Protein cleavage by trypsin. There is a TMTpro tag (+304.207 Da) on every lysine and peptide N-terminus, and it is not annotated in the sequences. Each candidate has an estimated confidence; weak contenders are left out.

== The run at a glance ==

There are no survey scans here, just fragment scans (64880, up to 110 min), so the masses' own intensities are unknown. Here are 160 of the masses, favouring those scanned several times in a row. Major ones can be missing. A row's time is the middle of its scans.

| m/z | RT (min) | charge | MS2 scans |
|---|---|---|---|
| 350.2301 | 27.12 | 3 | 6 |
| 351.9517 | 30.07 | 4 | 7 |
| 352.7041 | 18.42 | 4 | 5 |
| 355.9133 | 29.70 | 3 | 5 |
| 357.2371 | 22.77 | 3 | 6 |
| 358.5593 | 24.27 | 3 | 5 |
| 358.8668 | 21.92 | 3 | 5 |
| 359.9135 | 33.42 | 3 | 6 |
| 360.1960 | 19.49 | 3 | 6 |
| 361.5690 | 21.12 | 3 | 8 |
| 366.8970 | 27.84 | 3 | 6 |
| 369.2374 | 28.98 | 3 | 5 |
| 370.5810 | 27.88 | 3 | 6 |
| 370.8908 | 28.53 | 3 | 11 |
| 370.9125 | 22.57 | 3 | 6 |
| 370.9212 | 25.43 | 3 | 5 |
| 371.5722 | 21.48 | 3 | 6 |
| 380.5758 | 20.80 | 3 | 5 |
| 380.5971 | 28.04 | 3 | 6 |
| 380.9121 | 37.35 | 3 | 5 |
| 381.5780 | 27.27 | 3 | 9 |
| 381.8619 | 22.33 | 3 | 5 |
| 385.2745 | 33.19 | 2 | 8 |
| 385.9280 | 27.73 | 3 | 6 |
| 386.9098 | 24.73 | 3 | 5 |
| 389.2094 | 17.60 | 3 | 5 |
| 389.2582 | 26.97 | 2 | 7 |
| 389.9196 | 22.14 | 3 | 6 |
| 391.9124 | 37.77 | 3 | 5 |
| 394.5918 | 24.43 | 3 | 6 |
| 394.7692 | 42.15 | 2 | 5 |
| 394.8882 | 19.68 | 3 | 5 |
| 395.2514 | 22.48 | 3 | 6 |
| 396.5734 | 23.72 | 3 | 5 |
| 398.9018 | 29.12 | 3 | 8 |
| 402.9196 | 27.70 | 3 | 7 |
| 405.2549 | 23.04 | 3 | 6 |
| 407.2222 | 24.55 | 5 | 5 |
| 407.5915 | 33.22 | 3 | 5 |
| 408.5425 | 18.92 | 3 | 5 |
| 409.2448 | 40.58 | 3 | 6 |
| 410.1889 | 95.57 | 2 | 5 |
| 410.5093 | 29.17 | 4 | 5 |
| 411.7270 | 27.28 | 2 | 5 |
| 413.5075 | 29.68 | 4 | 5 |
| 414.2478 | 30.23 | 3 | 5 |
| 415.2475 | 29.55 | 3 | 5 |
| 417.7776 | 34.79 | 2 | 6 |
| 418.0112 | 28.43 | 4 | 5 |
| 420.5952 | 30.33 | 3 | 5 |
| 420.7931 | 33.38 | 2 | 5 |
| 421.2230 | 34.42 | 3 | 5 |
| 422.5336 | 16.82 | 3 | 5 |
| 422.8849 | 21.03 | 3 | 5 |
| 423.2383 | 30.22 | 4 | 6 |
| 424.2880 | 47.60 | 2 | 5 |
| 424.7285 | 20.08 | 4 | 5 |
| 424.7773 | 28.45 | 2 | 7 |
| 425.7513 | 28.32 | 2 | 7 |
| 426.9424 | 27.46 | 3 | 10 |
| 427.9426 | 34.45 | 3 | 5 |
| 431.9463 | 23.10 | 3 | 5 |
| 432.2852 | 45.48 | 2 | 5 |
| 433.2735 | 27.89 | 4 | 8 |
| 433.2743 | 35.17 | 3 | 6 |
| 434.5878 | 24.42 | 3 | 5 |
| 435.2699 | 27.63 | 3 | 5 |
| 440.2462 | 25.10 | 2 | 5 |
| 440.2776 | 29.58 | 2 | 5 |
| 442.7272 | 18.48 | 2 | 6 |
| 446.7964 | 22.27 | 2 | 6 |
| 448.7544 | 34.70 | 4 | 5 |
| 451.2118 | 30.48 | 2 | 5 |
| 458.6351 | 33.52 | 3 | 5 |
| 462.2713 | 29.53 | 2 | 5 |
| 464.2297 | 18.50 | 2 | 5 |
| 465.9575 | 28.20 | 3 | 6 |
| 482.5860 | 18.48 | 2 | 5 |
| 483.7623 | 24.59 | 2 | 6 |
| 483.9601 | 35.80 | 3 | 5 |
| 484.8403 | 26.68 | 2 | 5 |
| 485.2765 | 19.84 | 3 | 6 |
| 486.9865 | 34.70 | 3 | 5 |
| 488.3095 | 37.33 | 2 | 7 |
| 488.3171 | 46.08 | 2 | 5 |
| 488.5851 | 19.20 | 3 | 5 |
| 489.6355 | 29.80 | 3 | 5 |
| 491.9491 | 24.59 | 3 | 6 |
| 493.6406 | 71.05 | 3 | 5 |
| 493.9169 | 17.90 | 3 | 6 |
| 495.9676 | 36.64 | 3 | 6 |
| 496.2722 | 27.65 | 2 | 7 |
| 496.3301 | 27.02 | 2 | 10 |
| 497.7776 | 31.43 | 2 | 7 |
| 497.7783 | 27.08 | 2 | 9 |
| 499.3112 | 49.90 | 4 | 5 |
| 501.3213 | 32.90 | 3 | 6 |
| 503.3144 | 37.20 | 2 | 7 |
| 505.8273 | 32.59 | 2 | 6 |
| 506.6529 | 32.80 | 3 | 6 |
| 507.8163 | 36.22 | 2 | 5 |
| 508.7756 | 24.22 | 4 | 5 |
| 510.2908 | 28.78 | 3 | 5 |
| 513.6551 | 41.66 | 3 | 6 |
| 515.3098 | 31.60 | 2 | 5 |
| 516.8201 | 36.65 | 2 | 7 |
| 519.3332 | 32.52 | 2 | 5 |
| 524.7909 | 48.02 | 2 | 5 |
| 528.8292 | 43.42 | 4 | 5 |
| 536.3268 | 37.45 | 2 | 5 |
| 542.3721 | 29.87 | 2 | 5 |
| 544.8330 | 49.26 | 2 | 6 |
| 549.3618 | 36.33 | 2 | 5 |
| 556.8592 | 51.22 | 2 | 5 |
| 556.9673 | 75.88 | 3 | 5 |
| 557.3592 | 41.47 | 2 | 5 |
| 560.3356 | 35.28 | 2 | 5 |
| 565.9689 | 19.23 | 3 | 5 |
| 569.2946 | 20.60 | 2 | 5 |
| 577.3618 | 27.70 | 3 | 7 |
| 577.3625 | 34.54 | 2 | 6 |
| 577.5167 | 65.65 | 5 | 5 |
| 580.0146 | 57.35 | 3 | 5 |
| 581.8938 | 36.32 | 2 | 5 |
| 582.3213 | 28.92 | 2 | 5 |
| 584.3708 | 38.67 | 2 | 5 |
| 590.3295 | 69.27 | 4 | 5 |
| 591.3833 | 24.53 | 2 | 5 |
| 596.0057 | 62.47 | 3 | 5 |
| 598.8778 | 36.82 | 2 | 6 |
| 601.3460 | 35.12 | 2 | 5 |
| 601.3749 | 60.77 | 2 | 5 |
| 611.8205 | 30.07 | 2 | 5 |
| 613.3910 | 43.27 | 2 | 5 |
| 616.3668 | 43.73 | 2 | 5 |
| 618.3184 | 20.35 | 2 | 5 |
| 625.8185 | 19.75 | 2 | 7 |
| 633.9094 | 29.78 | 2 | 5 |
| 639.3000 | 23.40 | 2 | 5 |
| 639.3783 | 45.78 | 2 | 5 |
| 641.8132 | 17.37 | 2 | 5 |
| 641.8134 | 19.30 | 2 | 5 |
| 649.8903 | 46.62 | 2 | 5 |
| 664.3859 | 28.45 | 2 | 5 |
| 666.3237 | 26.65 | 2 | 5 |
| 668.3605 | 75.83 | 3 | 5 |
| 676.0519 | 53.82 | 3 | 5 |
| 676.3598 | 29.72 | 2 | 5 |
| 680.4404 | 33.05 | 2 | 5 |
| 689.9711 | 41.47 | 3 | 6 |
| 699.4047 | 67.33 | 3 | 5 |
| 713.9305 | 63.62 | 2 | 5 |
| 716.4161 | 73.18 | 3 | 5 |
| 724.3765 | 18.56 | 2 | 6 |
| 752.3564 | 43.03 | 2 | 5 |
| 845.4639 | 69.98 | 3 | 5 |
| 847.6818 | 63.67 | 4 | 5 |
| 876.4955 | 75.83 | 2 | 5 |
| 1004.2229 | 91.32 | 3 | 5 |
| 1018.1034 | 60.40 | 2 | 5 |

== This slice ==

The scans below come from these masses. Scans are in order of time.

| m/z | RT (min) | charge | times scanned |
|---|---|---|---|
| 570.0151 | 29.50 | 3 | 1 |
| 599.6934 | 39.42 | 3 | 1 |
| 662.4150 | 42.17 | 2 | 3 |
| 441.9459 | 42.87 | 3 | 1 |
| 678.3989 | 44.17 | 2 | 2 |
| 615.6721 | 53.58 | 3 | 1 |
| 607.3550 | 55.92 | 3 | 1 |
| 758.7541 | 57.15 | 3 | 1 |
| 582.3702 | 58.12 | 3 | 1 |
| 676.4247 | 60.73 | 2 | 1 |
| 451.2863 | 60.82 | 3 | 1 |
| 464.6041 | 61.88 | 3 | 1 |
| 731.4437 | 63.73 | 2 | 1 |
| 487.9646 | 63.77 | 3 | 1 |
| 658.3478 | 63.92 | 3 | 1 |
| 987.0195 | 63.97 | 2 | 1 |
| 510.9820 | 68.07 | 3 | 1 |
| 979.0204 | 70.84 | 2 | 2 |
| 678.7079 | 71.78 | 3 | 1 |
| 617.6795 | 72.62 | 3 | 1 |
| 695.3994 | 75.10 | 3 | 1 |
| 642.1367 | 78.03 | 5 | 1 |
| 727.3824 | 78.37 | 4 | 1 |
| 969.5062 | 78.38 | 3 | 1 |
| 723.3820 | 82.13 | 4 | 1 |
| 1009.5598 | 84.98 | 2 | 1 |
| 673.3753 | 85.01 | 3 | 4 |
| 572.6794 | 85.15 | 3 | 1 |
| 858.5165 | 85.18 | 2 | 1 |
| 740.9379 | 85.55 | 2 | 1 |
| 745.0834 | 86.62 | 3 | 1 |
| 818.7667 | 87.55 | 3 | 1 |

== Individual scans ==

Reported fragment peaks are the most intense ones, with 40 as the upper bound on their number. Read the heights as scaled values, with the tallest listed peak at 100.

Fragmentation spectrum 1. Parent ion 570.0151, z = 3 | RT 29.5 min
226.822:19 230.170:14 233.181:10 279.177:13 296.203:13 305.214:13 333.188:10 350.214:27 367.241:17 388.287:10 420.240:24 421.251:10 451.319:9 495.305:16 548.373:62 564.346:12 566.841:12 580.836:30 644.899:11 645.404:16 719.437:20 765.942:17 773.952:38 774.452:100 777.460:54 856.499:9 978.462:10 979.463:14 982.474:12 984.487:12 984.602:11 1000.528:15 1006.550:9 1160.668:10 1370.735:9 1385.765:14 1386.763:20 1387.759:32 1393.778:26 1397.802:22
Peaks accounted for:
* 548.373 = y(2)
* 580.836 = b(5)++
* 420.240 = b(1)
* 719.437 = y(4)
* 495.305 = b(3)++
* 645.404 = y(6)++ isotope
* 305.214 = cleaved tag
* 564.346 = precursor-NH3+++
* 644.899 = y(6)++
* 1160.668 = b(5)
* 451.319 = y(1)
* 856.499 = y(5)
Interpretation: DKHGNPK (0.99)

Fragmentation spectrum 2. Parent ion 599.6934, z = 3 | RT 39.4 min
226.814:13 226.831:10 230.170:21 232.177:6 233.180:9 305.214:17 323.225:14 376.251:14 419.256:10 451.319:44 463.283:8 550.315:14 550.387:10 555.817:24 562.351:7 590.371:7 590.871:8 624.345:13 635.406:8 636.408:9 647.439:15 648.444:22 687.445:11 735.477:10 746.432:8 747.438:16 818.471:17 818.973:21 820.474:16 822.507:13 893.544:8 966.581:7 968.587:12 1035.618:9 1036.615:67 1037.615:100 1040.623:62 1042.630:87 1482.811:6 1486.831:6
Peaks accounted for:
* 451.319 = y(1)
* 555.817 = b(7)++
* 305.214 = cleaved tag
* 624.345 = b(8)++
* 687.445 = y(3)
* 550.387 = y(2)
Interpretation: SQVATYRHVK (0.45)

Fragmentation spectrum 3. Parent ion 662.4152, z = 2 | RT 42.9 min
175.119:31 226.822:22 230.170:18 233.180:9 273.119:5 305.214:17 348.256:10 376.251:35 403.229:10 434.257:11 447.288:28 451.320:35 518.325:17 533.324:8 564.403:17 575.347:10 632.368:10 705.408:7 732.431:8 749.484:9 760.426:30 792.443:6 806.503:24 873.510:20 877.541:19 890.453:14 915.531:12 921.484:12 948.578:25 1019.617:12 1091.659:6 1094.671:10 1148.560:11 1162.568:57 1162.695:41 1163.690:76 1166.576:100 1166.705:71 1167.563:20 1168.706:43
Peaks accounted for:
* 451.320 = y(1)
* 376.251 = b(1)
* 760.426 = b(6)
* 447.288 = b(2)
* 948.578 = y(7)
* 806.503 = y(5)
* 873.510 = b(7)
* 877.541 = y(6)
* 564.403 = y(2)
* 305.214 = cleaved tag
* 518.325 = b(3)
* 348.256 = a(1)
* 632.368 = b(5)
* 575.347 = b(4)
* 749.484 = y(4)
* 732.431 = a(6)
Interpretation: AAAGGQLK (0.99)
Probably mixed in: EVTASEIDR [z=2] - y(1) 175.119, y(3) 403.229, b(2) 533.324, b(4) 705.408, b(5) 792.443, y(8) 890.453, b(6) 921.484

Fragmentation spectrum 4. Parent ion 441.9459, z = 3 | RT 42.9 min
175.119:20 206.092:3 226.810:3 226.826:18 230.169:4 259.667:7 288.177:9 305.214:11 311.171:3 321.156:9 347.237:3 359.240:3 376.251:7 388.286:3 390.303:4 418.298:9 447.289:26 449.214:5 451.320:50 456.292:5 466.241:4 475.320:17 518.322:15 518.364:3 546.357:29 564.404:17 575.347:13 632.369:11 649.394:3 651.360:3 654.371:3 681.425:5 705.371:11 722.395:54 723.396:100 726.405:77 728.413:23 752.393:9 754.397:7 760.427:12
Same neutral mass as scan 3, at another charge and at about the same time. Shared peaks include scan 3's b(1), b(2), b(3), b(4), b(5), b(6), y(1) and y(2).
Peaks accounted for:
* 451.320 = y(1)
* 447.289 = b(2)
* 564.404 = y(2)
* 518.322 = b(3)
* 575.347 = b(4)
* 760.427 = b(6)
* 305.214 = cleaved tag
* 632.369 = b(5)
* 376.251 = b(1)
Interpretation: AAAGGQLK (0.99)

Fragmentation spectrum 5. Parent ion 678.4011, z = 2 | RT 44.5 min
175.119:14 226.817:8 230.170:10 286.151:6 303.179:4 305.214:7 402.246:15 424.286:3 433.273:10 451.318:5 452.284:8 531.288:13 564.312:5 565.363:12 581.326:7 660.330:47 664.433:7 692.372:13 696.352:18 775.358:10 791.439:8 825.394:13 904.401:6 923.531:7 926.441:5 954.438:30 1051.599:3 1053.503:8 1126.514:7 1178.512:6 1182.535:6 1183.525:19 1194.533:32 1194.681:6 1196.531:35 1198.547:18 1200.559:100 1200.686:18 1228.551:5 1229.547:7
Peaks accounted for:
* 692.372 = b(3)
* 565.363 = y(3)
* 433.273 = b(1)
* 791.439 = b(4)
* 923.531 = y(6)
* 305.214 = cleaved tag
* 664.433 = y(4)
* 564.312 = b(2)
* 451.318 = y(1)
Interpretation: QMQVGGK (0.90)

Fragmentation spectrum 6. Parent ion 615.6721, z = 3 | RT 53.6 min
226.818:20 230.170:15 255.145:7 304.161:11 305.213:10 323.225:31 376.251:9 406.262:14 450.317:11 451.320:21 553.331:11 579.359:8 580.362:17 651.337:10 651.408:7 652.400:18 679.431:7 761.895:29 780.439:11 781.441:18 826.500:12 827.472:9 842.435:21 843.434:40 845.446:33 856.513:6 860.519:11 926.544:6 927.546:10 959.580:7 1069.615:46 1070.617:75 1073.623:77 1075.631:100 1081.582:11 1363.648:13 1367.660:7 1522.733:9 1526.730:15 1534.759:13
Peaks accounted for:
* 451.320 = y(1)
* 580.362 = y(2)
* 406.262 = b(1)
* 780.439 = y(4)
* 305.213 = cleaved tag
Interpretation: TRGVMSEAEEK (0.75)

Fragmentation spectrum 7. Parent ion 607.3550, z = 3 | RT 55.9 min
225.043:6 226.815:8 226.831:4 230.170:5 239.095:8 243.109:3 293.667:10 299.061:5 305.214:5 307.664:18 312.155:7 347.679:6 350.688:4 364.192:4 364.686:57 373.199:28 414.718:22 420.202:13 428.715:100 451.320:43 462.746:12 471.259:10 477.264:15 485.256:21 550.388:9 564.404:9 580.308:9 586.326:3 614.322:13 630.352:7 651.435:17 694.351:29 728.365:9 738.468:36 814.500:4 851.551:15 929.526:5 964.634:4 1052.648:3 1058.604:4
Peaks accounted for:
* 428.715 = b(5)++
* 364.686 = b(4)++
* 451.320 = y(1)
* 738.468 = y(4)
* 485.256 = b(6)++
* 307.664 = b(3)++
* 651.435 = y(3)
* 851.551 = y(5)
* 477.264 = b(2)
* 420.202 = b(5)-NH3++
* 614.322 = b(3)
* 564.404 = y(2)
* 728.365 = b(4)
* 305.214 = cleaved tag
* 964.634 = y(6)
* 586.326 = a(3)
* 243.109 = internal NQ
Interpretation: GDHNQLISSIK (0.99)
Probably mixed in: AGM(+15.99)NPVDYTVK [z=3] - y(2) 550.388, b(3) 580.308, b(4) 694.351, y(4) 814.500, y(5) 929.526

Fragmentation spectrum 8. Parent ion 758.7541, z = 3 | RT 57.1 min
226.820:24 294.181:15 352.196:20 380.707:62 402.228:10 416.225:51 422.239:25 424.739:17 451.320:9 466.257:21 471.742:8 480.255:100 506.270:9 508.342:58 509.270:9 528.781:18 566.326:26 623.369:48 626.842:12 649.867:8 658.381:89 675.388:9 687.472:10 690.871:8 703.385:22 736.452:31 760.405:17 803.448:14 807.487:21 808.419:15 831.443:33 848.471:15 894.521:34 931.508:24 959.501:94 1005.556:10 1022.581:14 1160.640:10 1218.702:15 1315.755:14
Peaks accounted for:
* 480.255 = b(6)++
* 959.501 = b(6)
* 658.381 = y(10)++
* 380.707 = b(4)++
* 508.342 = y(2)
* 416.225 = b(5)++
* 623.369 = y(3)
* 894.521 = y(6)
* 831.443 = b(5)
* 736.452 = y(4)
* 566.326 = b(2)
* 422.239 = internal QPPV
* 931.508 = a(6)
* 703.385 = b(3)
* 807.487 = y(5)
* 352.196 = b(3)++
* 528.781 = b(7)++
* 760.405 = b(4)
* 294.181 = internal PPV
* 1218.702 = y(9)
* 1022.581 = y(7)
* 803.448 = a(5)
* 1315.755 = y(10)
* 626.842 = b(9)++
* 1005.556 = y(7)-NH3
* 675.388 = a(3)
* 451.320 = y(1)
* 509.270 = internal PPVQS
* 471.742 = b(6)-NH3++
* 649.867 = y(10)-NH3++
* 690.871 = b(10)++
Interpretation: FNHGAQPPVQSALDGK (0.99)

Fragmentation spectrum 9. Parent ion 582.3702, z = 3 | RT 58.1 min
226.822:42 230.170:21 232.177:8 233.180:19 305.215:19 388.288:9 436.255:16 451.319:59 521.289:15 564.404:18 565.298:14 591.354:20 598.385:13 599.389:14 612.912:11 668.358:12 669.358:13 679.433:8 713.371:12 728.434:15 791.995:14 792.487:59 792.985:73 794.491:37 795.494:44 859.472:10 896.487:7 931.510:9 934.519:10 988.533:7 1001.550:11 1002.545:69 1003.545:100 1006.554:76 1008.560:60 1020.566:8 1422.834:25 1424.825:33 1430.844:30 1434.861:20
Peaks accounted for:
* 451.319 = y(1)
* 591.354 = b(5)++
* 305.215 = cleaved tag
* 564.404 = y(2)
* 521.289 = b(2)
* 612.912 = y(5)++
* 679.433 = y(3)
Interpretation: TDKLDLK (0.75)

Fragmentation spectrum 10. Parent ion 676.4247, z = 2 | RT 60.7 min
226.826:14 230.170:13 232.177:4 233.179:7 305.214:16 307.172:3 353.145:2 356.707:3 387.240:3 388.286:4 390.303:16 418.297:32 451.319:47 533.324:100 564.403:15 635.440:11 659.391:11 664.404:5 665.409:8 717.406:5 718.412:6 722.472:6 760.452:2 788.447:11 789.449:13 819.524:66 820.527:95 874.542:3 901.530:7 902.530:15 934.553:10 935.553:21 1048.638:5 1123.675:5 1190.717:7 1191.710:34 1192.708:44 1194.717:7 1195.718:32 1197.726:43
Peaks accounted for:
* 533.324 = b(2)
* 819.524 = y(5)
* 451.319 = y(1)
* 418.297 = b(1)
* 305.214 = cleaved tag
* 390.303 = a(1)
* 564.403 = y(2)
* 788.447 = b(5)
* 635.440 = y(3)
* 934.553 = y(6)
* 901.530 = b(6)
* 722.472 = y(4)
* 717.406 = b(4)
* 760.452 = a(5)
Interpretation: IDPSAIK (0.99)

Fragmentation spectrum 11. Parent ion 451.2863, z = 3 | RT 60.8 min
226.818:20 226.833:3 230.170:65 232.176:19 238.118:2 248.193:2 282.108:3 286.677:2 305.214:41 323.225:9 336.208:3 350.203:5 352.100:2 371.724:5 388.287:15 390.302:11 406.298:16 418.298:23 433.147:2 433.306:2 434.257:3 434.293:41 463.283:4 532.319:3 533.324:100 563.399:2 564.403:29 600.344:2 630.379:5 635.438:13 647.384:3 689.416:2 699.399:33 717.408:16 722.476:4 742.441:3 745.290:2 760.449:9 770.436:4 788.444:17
Same neutral mass as scan 10, in a different charge state and at about the same time. Shared peaks include scan 10's b(1), b(2), b(4), b(5), y(2), y(3) and y(4).
Peaks accounted for:
* 533.324 = b(2)
* 305.214 = cleaved tag
* 434.293 = y(1)-NH3
* 699.399 = b(4)-H2O
* 564.403 = y(2)
* 418.298 = b(1)
* 788.444 = b(5)
* 717.408 = b(4)
* 635.438 = y(3)
* 390.302 = a(1)
* 760.449 = a(5)
* 630.379 = b(3)
* 722.476 = y(4)
* 770.436 = b(5)-H2O
* 689.416 = a(4)
* 433.306 = y(1)-H2O
Interpretation: IDPSAIK (0.99)

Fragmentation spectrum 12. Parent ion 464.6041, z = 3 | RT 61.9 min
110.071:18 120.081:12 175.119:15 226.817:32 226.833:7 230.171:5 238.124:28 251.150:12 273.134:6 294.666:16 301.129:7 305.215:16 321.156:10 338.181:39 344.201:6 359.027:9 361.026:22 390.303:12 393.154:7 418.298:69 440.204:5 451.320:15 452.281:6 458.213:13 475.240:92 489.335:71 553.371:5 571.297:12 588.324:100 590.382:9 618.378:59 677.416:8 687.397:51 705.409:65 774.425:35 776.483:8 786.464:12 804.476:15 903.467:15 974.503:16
Peaks accounted for:
* 588.324 = y(4)
* 475.240 = y(3)
* 489.335 = b(2)
* 418.298 = b(1)
* 705.409 = b(4)
* 618.378 = b(3)
* 687.397 = y(5)
* 338.181 = y(2)
* 774.425 = y(6)
* 238.124 = y(3)++
* 110.071 = immonium H
* 974.503 = y(8)
* 294.666 = y(4)++
* 305.215 = cleaved tag
* 175.119 = y(1)
* 804.476 = b(5)
* 903.467 = y(7)
* 458.213 = y(3)-NH3
* 251.150 = internal LH
* 390.303 = a(1)
* 571.297 = y(4)-NH3
* 786.464 = b(5)-H2O
* 321.156 = y(2)-NH3
* 590.382 = a(3)
* 677.416 = a(4)
* 776.483 = a(5)
* 301.129 = internal HY
* 273.134 = internal HY-CO
* 344.201 = y(5)++
Interpretation: LAESVLHYR (0.99)

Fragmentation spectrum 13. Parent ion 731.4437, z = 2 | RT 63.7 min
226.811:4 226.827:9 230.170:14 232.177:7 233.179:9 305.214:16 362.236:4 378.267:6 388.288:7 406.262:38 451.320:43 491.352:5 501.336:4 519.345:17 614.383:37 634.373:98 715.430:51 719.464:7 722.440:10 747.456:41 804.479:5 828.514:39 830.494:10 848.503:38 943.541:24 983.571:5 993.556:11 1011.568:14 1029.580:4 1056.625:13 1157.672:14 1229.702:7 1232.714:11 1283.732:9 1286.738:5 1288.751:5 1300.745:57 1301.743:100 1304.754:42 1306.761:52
Peaks accounted for:
* 634.373 = b(3)
* 715.430 = y(3)
* 451.320 = y(1)
* 747.456 = b(4)
* 828.514 = y(4)
* 406.262 = b(1)
* 848.503 = b(5)
* 614.383 = y(2)
* 943.541 = y(5)
* 519.345 = b(2)
* 305.214 = cleaved tag
* 1011.568 = b(6)
* 1056.625 = y(6)
* 993.556 = b(6)-H2O
* 830.494 = b(5)-H2O
* 722.440 = precursor-H2O++
* 719.464 = a(4)
* 378.267 = a(1)
* 983.571 = a(6)
* 491.352 = a(2)
* 501.336 = b(2)-H2O
Interpretation: TIDITYK (0.99)

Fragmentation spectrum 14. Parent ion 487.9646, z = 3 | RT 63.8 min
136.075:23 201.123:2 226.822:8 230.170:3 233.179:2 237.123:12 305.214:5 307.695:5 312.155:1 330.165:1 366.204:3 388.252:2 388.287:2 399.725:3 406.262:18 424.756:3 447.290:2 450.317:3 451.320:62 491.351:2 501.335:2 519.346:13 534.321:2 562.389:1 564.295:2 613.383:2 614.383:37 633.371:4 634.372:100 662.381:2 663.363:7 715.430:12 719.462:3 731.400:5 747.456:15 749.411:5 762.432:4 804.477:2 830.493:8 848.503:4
Same neutral mass as scan 13, in a different charge state and at about the same time. Recurring here: that scan's b(1), b(2), b(3), b(4), b(5), y(1), y(2) and y(3).
Peaks accounted for:
* 634.372 = b(3)
* 451.320 = y(1)
* 614.383 = y(2)
* 136.075 = immonium Y
* 406.262 = b(1)
* 747.456 = b(4)
* 519.346 = b(2)
* 715.430 = y(3)
* 830.493 = b(5)-H2O
* 305.214 = cleaved tag
* 307.695 = y(2)++
* 848.503 = b(5)
* 719.462 = a(4)
* 501.335 = b(2)-H2O
* 491.351 = a(2)
* 312.155 = internal DIT-H2O
* 330.165 = internal DIT
Interpretation: TIDITYK (0.99)

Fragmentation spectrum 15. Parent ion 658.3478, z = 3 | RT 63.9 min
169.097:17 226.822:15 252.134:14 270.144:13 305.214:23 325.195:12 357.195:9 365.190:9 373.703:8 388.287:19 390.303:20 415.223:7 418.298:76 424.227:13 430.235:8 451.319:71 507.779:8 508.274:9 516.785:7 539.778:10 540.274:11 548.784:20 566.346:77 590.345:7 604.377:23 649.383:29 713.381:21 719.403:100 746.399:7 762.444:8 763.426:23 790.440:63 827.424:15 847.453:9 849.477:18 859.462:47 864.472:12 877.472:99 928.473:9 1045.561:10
Peaks accounted for:
* 719.403 = b(3)
* 877.472 = b(5)
* 566.346 = y(2)
* 418.298 = b(1)
* 451.319 = y(1)
* 790.440 = b(4)
* 859.462 = b(5)-H2O
* 649.383 = y(3)-CH4SO
* 604.377 = b(2)
* 305.214 = cleaved tag
* 763.426 = y(4)-CH4SO
* 713.381 = y(3)
* 548.784 = y(7)++
* 390.303 = a(1)
* 849.477 = a(5)
* 169.097 = internal PA
* 827.424 = y(4)
* 252.134 = internal PAT-H2O
* 270.144 = internal PAT
* 864.472 = y(5)-CH4SO
* 325.195 = y(3)-CH4SO++
* 540.274 = y(7)-NH3++
* 1045.561 = b(7)
* 539.778 = y(7)-H2O++
* 357.195 = y(3)++
* 928.473 = y(5)
* 762.444 = a(4)
* 516.785 = y(7)-CH4SO++
Interpretation: IWDASPATNM(+15.99)DK (0.99)

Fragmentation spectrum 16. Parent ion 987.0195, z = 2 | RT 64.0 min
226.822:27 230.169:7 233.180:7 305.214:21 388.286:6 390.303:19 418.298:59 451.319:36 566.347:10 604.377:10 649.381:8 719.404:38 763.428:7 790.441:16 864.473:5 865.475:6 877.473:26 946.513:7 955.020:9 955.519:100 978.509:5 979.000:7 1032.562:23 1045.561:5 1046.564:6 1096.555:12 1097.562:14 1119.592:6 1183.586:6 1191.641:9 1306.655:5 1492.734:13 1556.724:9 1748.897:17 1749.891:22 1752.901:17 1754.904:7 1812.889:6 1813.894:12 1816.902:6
The same neutral mass as scan 15, in a different charge state and at about the same time. The peaks in common include that scan's b(1), b(2), b(3), b(4), b(5), b(7), y(1) and y(2).
Peaks accounted for:
* 418.298 = b(1)
* 719.404 = b(3)
* 451.319 = y(1)
* 877.473 = b(5)
* 1032.562 = y(7)-CH4SO
* 305.214 = cleaved tag
* 390.303 = a(1)
* 790.441 = b(4)
* 1097.562 = y(7) isotope
* 1096.555 = y(7)
* 604.377 = b(2)
* 566.347 = y(2)
* 955.020 = precursor-CH4SO++
* 649.381 = y(3)-CH4SO
* 763.428 = y(4)-CH4SO
* 1046.564 = b(7) isotope
* 1119.592 = y(8)-CH4SO
* 1183.586 = y(8)
* 864.473 = y(5)-CH4SO
* 1045.561 = b(7)
* 978.509 = precursor-NH3++
Interpretation: IWDASPATNM(+15.99)DK (0.99)

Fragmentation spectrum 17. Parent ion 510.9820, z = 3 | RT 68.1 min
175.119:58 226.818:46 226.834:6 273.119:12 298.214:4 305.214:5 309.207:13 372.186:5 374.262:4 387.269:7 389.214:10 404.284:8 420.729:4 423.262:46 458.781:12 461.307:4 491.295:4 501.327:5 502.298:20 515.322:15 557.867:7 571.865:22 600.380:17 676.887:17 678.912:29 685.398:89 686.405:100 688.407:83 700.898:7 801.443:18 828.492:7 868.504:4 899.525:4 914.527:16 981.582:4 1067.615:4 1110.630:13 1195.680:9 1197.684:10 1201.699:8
Peaks accounted for:
* 175.119 = y(1)
* 423.262 = b(5)++
* 678.912 = b(10)++
* 571.865 = b(8)++
* 502.298 = y(4)
* 801.443 = y(7)
* 600.380 = b(3)-NH3
* 914.527 = y(8)
* 515.322 = b(7)++
* 1110.630 = y(10)-NH3
* 309.207 = b(3)++
* 458.781 = b(6)++
* 273.119 = y(2)-NH3
* 389.214 = y(3)
* 404.284 = b(1)
* 828.492 = b(5)-NH3
* 305.214 = cleaved tag
* 372.186 = y(3)-NH3
* 899.525 = b(6)-NH3
* 461.307 = b(2)
* 298.214 = internal AIL
Interpretation: VGRIDAILVDR (0.99)

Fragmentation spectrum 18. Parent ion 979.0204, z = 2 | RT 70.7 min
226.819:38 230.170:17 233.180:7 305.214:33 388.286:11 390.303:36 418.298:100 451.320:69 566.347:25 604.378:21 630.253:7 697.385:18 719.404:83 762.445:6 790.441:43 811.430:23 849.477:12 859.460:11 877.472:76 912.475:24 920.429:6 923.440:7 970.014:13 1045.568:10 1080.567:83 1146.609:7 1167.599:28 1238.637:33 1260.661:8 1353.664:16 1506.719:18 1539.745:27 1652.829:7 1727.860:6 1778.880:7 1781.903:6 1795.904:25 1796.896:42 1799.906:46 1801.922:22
Against scan 15, this peptide measures about 16.00 Da lighter. Shared peaks include scan 15's b(1), b(2), b(3), b(4), b(5), b(7), y(1) and y(2). Moved by the same mass: scan 15's y(3) to 697.385, y(4) to 811.430, y(5) to 912.475.
Peaks accounted for:
* 418.298 = b(1)
* 1080.567 = y(7)
* 719.404 = b(3)
* 877.472 = b(5)
* 451.320 = y(1)
* 790.441 = b(4)
* 390.303 = a(1)
* 305.214 = cleaved tag
* 1238.637 = y(9)
* 1167.599 = y(8)
* 1539.745 = y(11)
* 566.347 = y(2)
* 912.475 = y(5)
* 811.430 = y(4)
* 604.378 = b(2)
* 697.385 = y(3)
* 1506.719 = b(11)
* 1353.664 = y(10)
* 970.014 = precursor-H2O++
* 849.477 = a(5)
* 859.460 = b(5)-H2O
* 1045.568 = b(7)
* 1260.661 = b(9)
* 630.253 = internal PATNMD
* 1146.609 = b(8)
* 762.445 = a(4)
Interpretation: IWDASPATNMDK (0.99)

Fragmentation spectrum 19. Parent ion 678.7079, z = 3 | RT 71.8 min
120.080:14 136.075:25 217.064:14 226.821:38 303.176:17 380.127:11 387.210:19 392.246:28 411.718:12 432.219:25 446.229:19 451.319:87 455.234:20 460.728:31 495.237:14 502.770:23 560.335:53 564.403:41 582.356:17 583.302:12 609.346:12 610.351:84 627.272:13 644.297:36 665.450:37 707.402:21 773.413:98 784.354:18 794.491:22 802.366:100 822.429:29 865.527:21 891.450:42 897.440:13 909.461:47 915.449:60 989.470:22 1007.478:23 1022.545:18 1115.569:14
Peaks accounted for:
* 773.413 = y(11)++
* 451.319 = y(1)
* 560.335 = b(3)
* 909.461 = b(6)
* 891.450 = b(6)-H2O
* 564.403 = y(2)
* 665.450 = y(3)
* 822.429 = b(5)
* 392.246 = b(1)
* 794.491 = y(4)
* 707.402 = b(4)
* 865.527 = y(5)
* 1022.545 = b(7)
* 120.080 = immonium F
Interpretation: SPAFDSIM(+15.99)AETLK (0.99)
Probably mixed in: TGFYM(+15.99)SLIGTPDEQR [z=3] - y(2) 303.176, y(3) 432.219, b(3) 610.351, y(5) 644.297, y(7) 802.366, y(8) 915.449, b(6) 1007.478, y(10) 1115.569

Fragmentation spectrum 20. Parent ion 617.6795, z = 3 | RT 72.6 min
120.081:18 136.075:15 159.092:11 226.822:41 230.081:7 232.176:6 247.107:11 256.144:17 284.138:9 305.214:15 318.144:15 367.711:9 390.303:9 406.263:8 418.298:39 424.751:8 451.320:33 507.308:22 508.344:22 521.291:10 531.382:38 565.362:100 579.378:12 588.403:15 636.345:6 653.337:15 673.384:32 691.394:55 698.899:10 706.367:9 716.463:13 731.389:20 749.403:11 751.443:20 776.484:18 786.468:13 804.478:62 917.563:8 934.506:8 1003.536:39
Peaks accounted for:
* 565.362 = y(3)
* 418.298 = b(1)
* 1003.536 = b(7)
* 531.382 = b(2)
* 451.320 = y(1)
* 508.344 = y(2)
* 751.443 = y(4)
* 256.144 = internal PW-CO
* 305.214 = cleaved tag
* 588.403 = b(3)
* 716.463 = b(4)
* 159.092 = immonium W
* 284.138 = internal PW
* 390.303 = a(1)
* 367.711 = y(4)-NH3++
* 424.751 = y(5)++
Interpretation: LIGQGDDPWGGK (0.99)

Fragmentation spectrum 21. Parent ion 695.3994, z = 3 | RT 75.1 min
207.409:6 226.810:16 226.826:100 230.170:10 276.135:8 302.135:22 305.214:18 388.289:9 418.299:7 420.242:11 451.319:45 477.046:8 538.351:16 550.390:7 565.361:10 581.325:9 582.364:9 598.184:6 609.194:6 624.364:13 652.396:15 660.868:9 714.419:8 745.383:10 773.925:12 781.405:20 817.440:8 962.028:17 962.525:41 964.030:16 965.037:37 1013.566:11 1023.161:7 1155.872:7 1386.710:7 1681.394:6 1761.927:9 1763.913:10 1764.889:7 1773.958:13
Peaks accounted for:
* 451.319 = y(1)
* 781.405 = b(4)
* 305.214 = cleaved tag
* 538.351 = y(2)
* 652.396 = y(6)++
* 773.925 = b(8)++
* 420.242 = b(1)
* 817.440 = b(9)++
Interpretation: DVFDAFKDSK (0.90)

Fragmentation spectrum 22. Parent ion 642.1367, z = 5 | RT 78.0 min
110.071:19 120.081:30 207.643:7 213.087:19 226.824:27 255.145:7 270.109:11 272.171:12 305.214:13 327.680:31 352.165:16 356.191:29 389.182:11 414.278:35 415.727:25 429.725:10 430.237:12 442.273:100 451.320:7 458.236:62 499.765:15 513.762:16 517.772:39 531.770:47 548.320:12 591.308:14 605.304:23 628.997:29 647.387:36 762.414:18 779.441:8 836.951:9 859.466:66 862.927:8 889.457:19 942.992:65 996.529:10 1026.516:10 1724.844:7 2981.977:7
Peaks accounted for:
* 442.273 = b(1)
* 859.466 = y(7)
* 942.992 = y(13)++
* 458.236 = b(6)++
* 531.770 = b(7)++
* 647.387 = y(5)
* 414.278 = a(1)
* 327.680 = b(3)++
* 120.081 = immonium F
* 356.191 = b(4)++
* 628.997 = y(13)+++
* 605.304 = b(8)++
* 889.457 = internal PDDKE
* 110.071 = immonium H
* 213.087 = internal PD
* 762.414 = y(6)
* 352.165 = internal FGF
* 305.214 = cleaved tag
* 548.320 = y(4)
* 272.171 = y(2)
* 430.237 = y(7)++
* 270.109 = internal PDG
* 996.529 = y(8)
* 1026.516 = internal PDDKEH
* 429.725 = b(5)++
* 836.951 = y(11)++
* 779.441 = y(10)++
* 255.145 = y(2)-NH3
Interpretation: HPDGFGFFIPDDKEHPDVYIPR (0.99)

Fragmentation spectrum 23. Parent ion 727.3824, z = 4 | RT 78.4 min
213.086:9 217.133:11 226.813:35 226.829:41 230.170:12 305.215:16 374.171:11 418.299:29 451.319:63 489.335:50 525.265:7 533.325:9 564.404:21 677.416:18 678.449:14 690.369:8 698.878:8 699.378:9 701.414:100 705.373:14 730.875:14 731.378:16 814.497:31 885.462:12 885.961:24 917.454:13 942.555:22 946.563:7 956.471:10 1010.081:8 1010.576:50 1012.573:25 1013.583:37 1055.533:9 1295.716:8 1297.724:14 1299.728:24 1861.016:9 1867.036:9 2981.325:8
Peaks accounted for:
* 701.414 = b(4)
* 451.319 = y(1)
* 1010.576 = y(6)
* 489.335 = b(2)
* 814.497 = b(5)
* 418.299 = b(1)
* 885.961 = y(13)-CH4SO++ isotope
* 942.555 = b(6)
* 564.404 = y(2)
* 305.215 = cleaved tag
* 731.378 = y(10)++ isotope
* 678.449 = y(3)
* 730.875 = y(10)++
* 917.454 = y(13)++
* 885.462 = y(13)-CH4SO++
* 374.171 = internal PFE
* 699.378 = y(10)-CH4SO++ isotope
* 213.086 = internal PD
* 698.878 = y(10)-CH4SO++
* 946.563 = y(6)-CH4SO
Interpretation: IAPDLQMPFEPSHENM(+15.99)ANLK (0.99)

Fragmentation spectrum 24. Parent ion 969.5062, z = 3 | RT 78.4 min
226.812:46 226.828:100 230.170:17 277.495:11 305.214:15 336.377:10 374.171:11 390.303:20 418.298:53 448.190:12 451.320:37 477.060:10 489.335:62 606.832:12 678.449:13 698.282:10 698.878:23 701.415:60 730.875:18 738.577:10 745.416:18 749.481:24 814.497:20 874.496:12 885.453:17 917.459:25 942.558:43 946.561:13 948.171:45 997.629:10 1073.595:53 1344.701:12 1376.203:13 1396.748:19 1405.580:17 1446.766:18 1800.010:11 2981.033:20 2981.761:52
Same neutral mass as scan 23, at another charge and at about the same time. Recurring here: that scan's b(2), b(4), b(5), b(6), y(1), y(3), y(10)++ and y(13)++.
Peaks accounted for:
* 489.335 = b(2)
* 701.415 = b(4)
* 1073.595 = b(7)
* 418.298 = b(1)
* 948.171 = precursor-CH4SO+++
* 942.558 = b(6)
* 451.320 = y(1)
* 917.459 = y(13)++
* 749.481 = y(4)
* 698.878 = y(10)-CH4SO++
* 390.303 = a(1)
* 814.497 = b(5)
* 1396.748 = y(10)-CH4SO
* 730.875 = y(10)++
* 1446.766 = b(10)
* 305.214 = cleaved tag
* 678.449 = y(3)
* 946.561 = y(6)-CH4SO
* 374.171 = internal PFE
Interpretation: IAPDLQMPFEPSHENM(+15.99)ANLK (0.99)

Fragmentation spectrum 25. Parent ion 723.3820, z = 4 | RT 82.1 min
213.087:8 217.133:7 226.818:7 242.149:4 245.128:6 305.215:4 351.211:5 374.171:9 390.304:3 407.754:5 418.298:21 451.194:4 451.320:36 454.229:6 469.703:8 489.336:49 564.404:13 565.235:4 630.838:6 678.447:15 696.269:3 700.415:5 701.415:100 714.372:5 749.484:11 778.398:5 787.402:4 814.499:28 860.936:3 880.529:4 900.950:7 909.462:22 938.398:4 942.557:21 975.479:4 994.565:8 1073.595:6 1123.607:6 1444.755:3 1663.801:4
Compared with scan 24, this peptide measures about 16.00 Da lighter. The peaks in common include scan 24's b(2), b(4), b(5), b(6), b(7), y(1), y(3) and y(4). Shifted by that mass, divided by the ion's charge: that scan's y(13)++ to 909.462.
Peaks accounted for:
* 701.415 = b(4)
* 489.336 = b(2)
* 451.320 = y(1)
* 814.499 = b(5)
* 909.462 = y(13)++
* 418.298 = b(1)
* 942.557 = b(6)
* 678.447 = y(3)
* 564.404 = y(2)
* 749.484 = y(4)
* 374.171 = internal PFE
* 994.565 = y(6)
* 213.087 = internal PD
* 217.133 = internal PF-CO
* 900.950 = y(13)-NH3++
* 245.128 = internal PF
* 1073.595 = b(7)
* 454.229 = internal PDLQ
* 630.838 = y(8)++
* 1123.607 = y(7)
* 714.372 = y(10)-NH3++
* 778.398 = y(11)-H2O++
* 305.215 = cleaved tag
* 242.149 = internal LQ
* 787.402 = y(11)++
* 451.194 = internal EPSH
* 565.235 = internal PSHEN
* 880.529 = y(5)
* 860.936 = y(12)++
* 1444.755 = y(10)
* 390.304 = a(1)
Interpretation: IAPDLQMPFEPSHENMANLK (0.99)

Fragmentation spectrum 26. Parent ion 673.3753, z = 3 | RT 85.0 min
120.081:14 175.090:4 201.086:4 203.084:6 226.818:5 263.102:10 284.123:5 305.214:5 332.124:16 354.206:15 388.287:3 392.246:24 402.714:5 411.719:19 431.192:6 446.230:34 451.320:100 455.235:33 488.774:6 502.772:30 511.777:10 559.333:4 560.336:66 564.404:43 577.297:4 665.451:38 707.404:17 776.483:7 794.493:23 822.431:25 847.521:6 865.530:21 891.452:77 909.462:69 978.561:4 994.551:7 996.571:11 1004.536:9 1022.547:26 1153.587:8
Compared with scan 19, the neutral mass is about 16.00 Da lighter. Recurring here: that scan's b(5), b(6), b(7), y(1), y(2), y(3), y(4) and y(5).
Peaks accounted for:
* 451.320 = y(1)
* 891.452 = b(6)-H2O
* 909.462 = b(6)
* 560.336 = b(3)
* 564.404 = y(2)
* 665.451 = y(3)
* 1022.547 = b(7)
* 822.431 = b(5)
* 392.246 = b(1)
* 794.493 = y(4)
* 865.530 = y(5)
* 707.404 = b(4)
* 332.124 = internal MAE
* 120.081 = immonium F
* 996.571 = y(6)
* 263.102 = internal FD
* 1004.536 = b(7)-H2O
* 1153.587 = b(8)
* 776.483 = y(4)-H2O
* 994.551 = a(7)
* 431.192 = internal PAFD
* 847.521 = y(5)-H2O
* 203.084 = internal MA
* 305.214 = cleaved tag
* 201.086 = internal AE
* 978.561 = y(6)-H2O
* 175.090 = internal MA-CO
Interpretation: SPAFDSIMAETLK (0.99)

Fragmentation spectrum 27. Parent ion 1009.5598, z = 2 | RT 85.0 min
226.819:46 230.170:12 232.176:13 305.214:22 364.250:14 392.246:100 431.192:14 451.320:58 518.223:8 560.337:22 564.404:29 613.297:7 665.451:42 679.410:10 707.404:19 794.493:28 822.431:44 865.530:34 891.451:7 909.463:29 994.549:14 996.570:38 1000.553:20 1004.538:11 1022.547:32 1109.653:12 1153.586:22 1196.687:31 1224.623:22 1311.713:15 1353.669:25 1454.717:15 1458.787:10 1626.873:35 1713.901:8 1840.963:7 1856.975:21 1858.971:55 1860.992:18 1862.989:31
Same neutral mass as scan 26, at another charge and at about the same time. Shared peaks include scan 26's b(7), b(8), y(1), y(2), y(3), y(4), y(5) and y(6).
Peaks accounted for:
* 392.246 = b(1)
* 451.320 = y(1)
* 822.431 = b(5)
* 665.451 = y(3)
* 996.570 = y(6)
* 1626.873 = y(12)
* 865.530 = y(5)
* 1022.547 = b(7)
* 1196.687 = y(8)
* 909.463 = b(6)
* 564.404 = y(2)
* 794.493 = y(4)
* 1353.669 = b(10)
* 1153.586 = b(8)
* 560.337 = b(3)
* 1224.623 = b(9)
* 305.214 = cleaved tag
* 1000.553 = precursor-H2O++
* 707.404 = b(4)
* 1454.717 = b(11)
* 1311.713 = y(9)
* 364.250 = a(1)
* 431.192 = internal PAFD
* 994.549 = a(7)
* 1109.653 = y(7)
* 1004.538 = b(7)-H2O
* 1458.787 = y(10)
* 679.410 = a(4)
* 518.223 = internal PAFDS
* 891.451 = b(6)-H2O
Interpretation: SPAFDSIMAETLK (0.99)

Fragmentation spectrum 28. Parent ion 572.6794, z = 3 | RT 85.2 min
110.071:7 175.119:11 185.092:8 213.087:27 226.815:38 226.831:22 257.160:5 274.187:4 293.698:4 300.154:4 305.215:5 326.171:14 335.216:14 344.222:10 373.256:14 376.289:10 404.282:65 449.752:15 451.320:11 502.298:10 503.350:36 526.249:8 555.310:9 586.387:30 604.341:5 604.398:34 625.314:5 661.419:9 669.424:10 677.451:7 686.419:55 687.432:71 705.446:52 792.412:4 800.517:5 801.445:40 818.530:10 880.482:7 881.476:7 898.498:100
Peaks accounted for:
* 898.498 = y(8)
* 687.432 = b(4)-H2O
* 404.282 = b(1)
* 686.419 = y(6)
* 705.446 = b(4)
* 801.445 = y(7)
* 503.350 = b(2)
* 604.398 = b(3)
* 586.387 = b(3)-H2O
* 213.087 = internal PD
* 449.752 = y(8)++
* 373.256 = y(3)
* 326.171 = internal LPD
* 175.119 = y(1)
* 376.289 = a(1)
* 502.298 = y(4)
* 818.530 = b(5)
* 526.249 = internal PDIAE
* 185.092 = internal PD-CO
* 677.451 = a(4)
* 881.476 = y(8)-NH3
* 880.482 = y(8)-H2O
* 800.517 = b(5)-H2O
* 625.314 = internal PDIAEV
* 305.215 = cleaved tag
* 257.160 = y(2)-NH3
* 274.187 = y(2)
* 300.154 = internal DIA
Interpretation: VVTTLPDIAEVVR (0.99)

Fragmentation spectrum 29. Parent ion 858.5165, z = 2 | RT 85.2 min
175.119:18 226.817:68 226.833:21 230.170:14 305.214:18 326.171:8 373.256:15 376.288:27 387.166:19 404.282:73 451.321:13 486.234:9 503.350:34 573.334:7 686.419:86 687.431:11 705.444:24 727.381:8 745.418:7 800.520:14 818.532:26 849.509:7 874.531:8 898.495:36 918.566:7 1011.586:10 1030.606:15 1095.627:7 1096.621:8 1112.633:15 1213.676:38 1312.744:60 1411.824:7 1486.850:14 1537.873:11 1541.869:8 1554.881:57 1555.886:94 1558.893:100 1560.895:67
The same neutral mass as scan 28, at another charge and at about the same time. Shared peaks include that scan's b(1), b(2), b(4), b(5), y(1), y(3), y(6) and y(8).
Peaks accounted for:
* 686.419 = y(6)
* 404.282 = b(1)
* 1312.744 = y(12)
* 1213.676 = y(11)
* 898.495 = y(8)
* 503.350 = b(2)
* 376.288 = a(1)
* 818.532 = b(5)
* 705.444 = b(4)
* 305.214 = cleaved tag
* 175.119 = y(1)
* 1112.633 = y(10)
* 373.256 = y(3)
* 1030.606 = b(7)
* 800.520 = b(5)-H2O
* 687.431 = b(4)-H2O
* 1011.586 = y(9)
* 326.171 = internal LPD
* 573.334 = y(5)
* 849.509 = precursor-H2O++
Interpretation: VVTTLPDIAEVVR (0.99)

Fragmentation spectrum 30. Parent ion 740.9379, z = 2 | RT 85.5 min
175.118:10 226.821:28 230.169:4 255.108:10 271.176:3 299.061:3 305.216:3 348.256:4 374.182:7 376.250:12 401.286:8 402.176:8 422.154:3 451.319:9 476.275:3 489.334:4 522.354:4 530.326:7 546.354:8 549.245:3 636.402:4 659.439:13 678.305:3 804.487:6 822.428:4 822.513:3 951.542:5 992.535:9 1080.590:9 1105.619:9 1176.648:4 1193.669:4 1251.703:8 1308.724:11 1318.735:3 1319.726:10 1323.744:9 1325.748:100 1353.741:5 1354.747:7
Peaks accounted for:
* 659.439 = b(4)
* 376.250 = b(1)
* 175.118 = y(1)
* 1080.590 = b(7)
* 1105.619 = y(9)
* 992.535 = y(8)
* 546.354 = b(3)
* 401.286 = y(3)
* 530.326 = y(4)
* 804.487 = b(5)-H2O
* 951.542 = b(6)
* 348.256 = a(1)
* 1193.669 = b(8)
* 822.428 = y(6)
* 489.334 = b(2)
* 422.154 = internal YEE
* 271.176 = y(2)-NH3
Interpretation: AIGIYEELLR (0.99)

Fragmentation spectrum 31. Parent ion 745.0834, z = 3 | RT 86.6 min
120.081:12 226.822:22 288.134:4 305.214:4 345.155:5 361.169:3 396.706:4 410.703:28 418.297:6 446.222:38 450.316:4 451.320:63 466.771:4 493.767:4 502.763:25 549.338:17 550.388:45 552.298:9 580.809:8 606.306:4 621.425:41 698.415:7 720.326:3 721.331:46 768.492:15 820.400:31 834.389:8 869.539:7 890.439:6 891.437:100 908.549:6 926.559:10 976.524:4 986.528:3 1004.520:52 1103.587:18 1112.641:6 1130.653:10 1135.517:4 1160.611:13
Peaks accounted for:
* 891.437 = b(6)
* 451.320 = y(1)
* 1004.520 = b(7)
* 721.331 = b(4)
* 550.388 = y(2)
* 621.425 = y(3)
* 820.400 = b(5)
* 1103.587 = b(8)
* 768.492 = y(4)
* 1160.611 = b(9)
* 120.081 = immonium F
* 926.559 = y(6)
* 1130.653 = y(8)
* 698.415 = y(11)-H2O++
* 869.539 = y(5)
* 1112.641 = y(8)-H2O
* 908.549 = y(6)-H2O
* 606.306 = b(3)
* 976.524 = a(7)
* 305.214 = cleaved tag
Interpretation: EGDDVALVGFGTFAVK (0.99)

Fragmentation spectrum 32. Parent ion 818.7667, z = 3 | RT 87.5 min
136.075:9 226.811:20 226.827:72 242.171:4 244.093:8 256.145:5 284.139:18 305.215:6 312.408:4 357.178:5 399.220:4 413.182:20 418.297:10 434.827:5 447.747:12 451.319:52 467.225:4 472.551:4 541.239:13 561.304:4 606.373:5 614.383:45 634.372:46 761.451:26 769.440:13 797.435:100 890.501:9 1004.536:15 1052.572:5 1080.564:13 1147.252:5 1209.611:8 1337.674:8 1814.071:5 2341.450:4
Peaks accounted for:
* 797.435 = b(4)
* 451.319 = y(1)
* 634.372 = b(3)
* 614.383 = y(2)
* 761.451 = y(3)
* 413.182 = internal PWE
* 284.139 = internal PW
* 1004.536 = y(5)
* 541.239 = internal PWEQ
* 1080.564 = b(6)
* 769.440 = a(4)
* 418.297 = b(1)
* 136.075 = immonium Y
* 890.501 = y(4)
* 1209.611 = b(7)
* 1337.674 = b(8)
* 244.093 = internal NE
* 305.215 = cleaved tag
* 606.373 = a(3)
* 357.178 = internal INE
* 256.145 = internal PW-CO
* 1052.572 = a(6)
Interpretation: LSEYPWEQINEFYK (0.99)

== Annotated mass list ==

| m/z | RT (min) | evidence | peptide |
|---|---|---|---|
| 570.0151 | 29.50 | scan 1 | DKHGNPK |
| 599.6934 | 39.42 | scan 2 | SQVATYRHVK (only a guess) |
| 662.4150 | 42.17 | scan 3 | AAAGGQLK |
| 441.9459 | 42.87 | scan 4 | AAAGGQLK |
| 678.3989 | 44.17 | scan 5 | QMQVGGK |
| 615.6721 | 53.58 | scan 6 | TRGVMSEAEEK (uncertain) |
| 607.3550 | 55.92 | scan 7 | GDHNQLISSIK |
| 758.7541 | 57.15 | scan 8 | FNHGAQPPVQSALDGK |
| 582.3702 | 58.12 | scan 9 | TDKLDLK (uncertain) |
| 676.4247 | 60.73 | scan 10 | IDPSAIK |
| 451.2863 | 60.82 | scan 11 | IDPSAIK |
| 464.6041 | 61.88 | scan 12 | LAESVLHYR |
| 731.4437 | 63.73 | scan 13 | TIDITYK |
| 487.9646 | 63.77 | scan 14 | TIDITYK |
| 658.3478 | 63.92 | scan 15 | IWDASPATNM(+15.99)DK |
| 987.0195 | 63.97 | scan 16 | IWDASPATNM(+15.99)DK |
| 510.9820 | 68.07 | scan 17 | VGRIDAILVDR |
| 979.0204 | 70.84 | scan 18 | IWDASPATNMDK |
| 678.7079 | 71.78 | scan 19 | SPAFDSIM(+15.99)AETLK |
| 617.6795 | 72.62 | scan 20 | LIGQGDDPWGGK |
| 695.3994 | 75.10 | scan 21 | DVFDAFKDSK |
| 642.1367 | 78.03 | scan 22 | HPDGFGFFIPDDKEHPDVYIPR |
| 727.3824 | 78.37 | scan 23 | IAPDLQMPFEPSHENM(+15.99)ANLK |
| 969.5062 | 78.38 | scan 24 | IAPDLQMPFEPSHENM(+15.99)ANLK |
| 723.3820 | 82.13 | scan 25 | IAPDLQMPFEPSHENMANLK |
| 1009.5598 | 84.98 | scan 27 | SPAFDSIMAETLK |
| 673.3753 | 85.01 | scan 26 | SPAFDSIMAETLK |
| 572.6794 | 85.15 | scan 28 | VVTTLPDIAEVVR |
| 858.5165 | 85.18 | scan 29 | VVTTLPDIAEVVR |
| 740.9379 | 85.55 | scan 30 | AIGIYEELLR |
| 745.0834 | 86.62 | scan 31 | EGDDVALVGFGTFAVK |
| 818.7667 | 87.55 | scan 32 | LSEYPWEQINEFYK |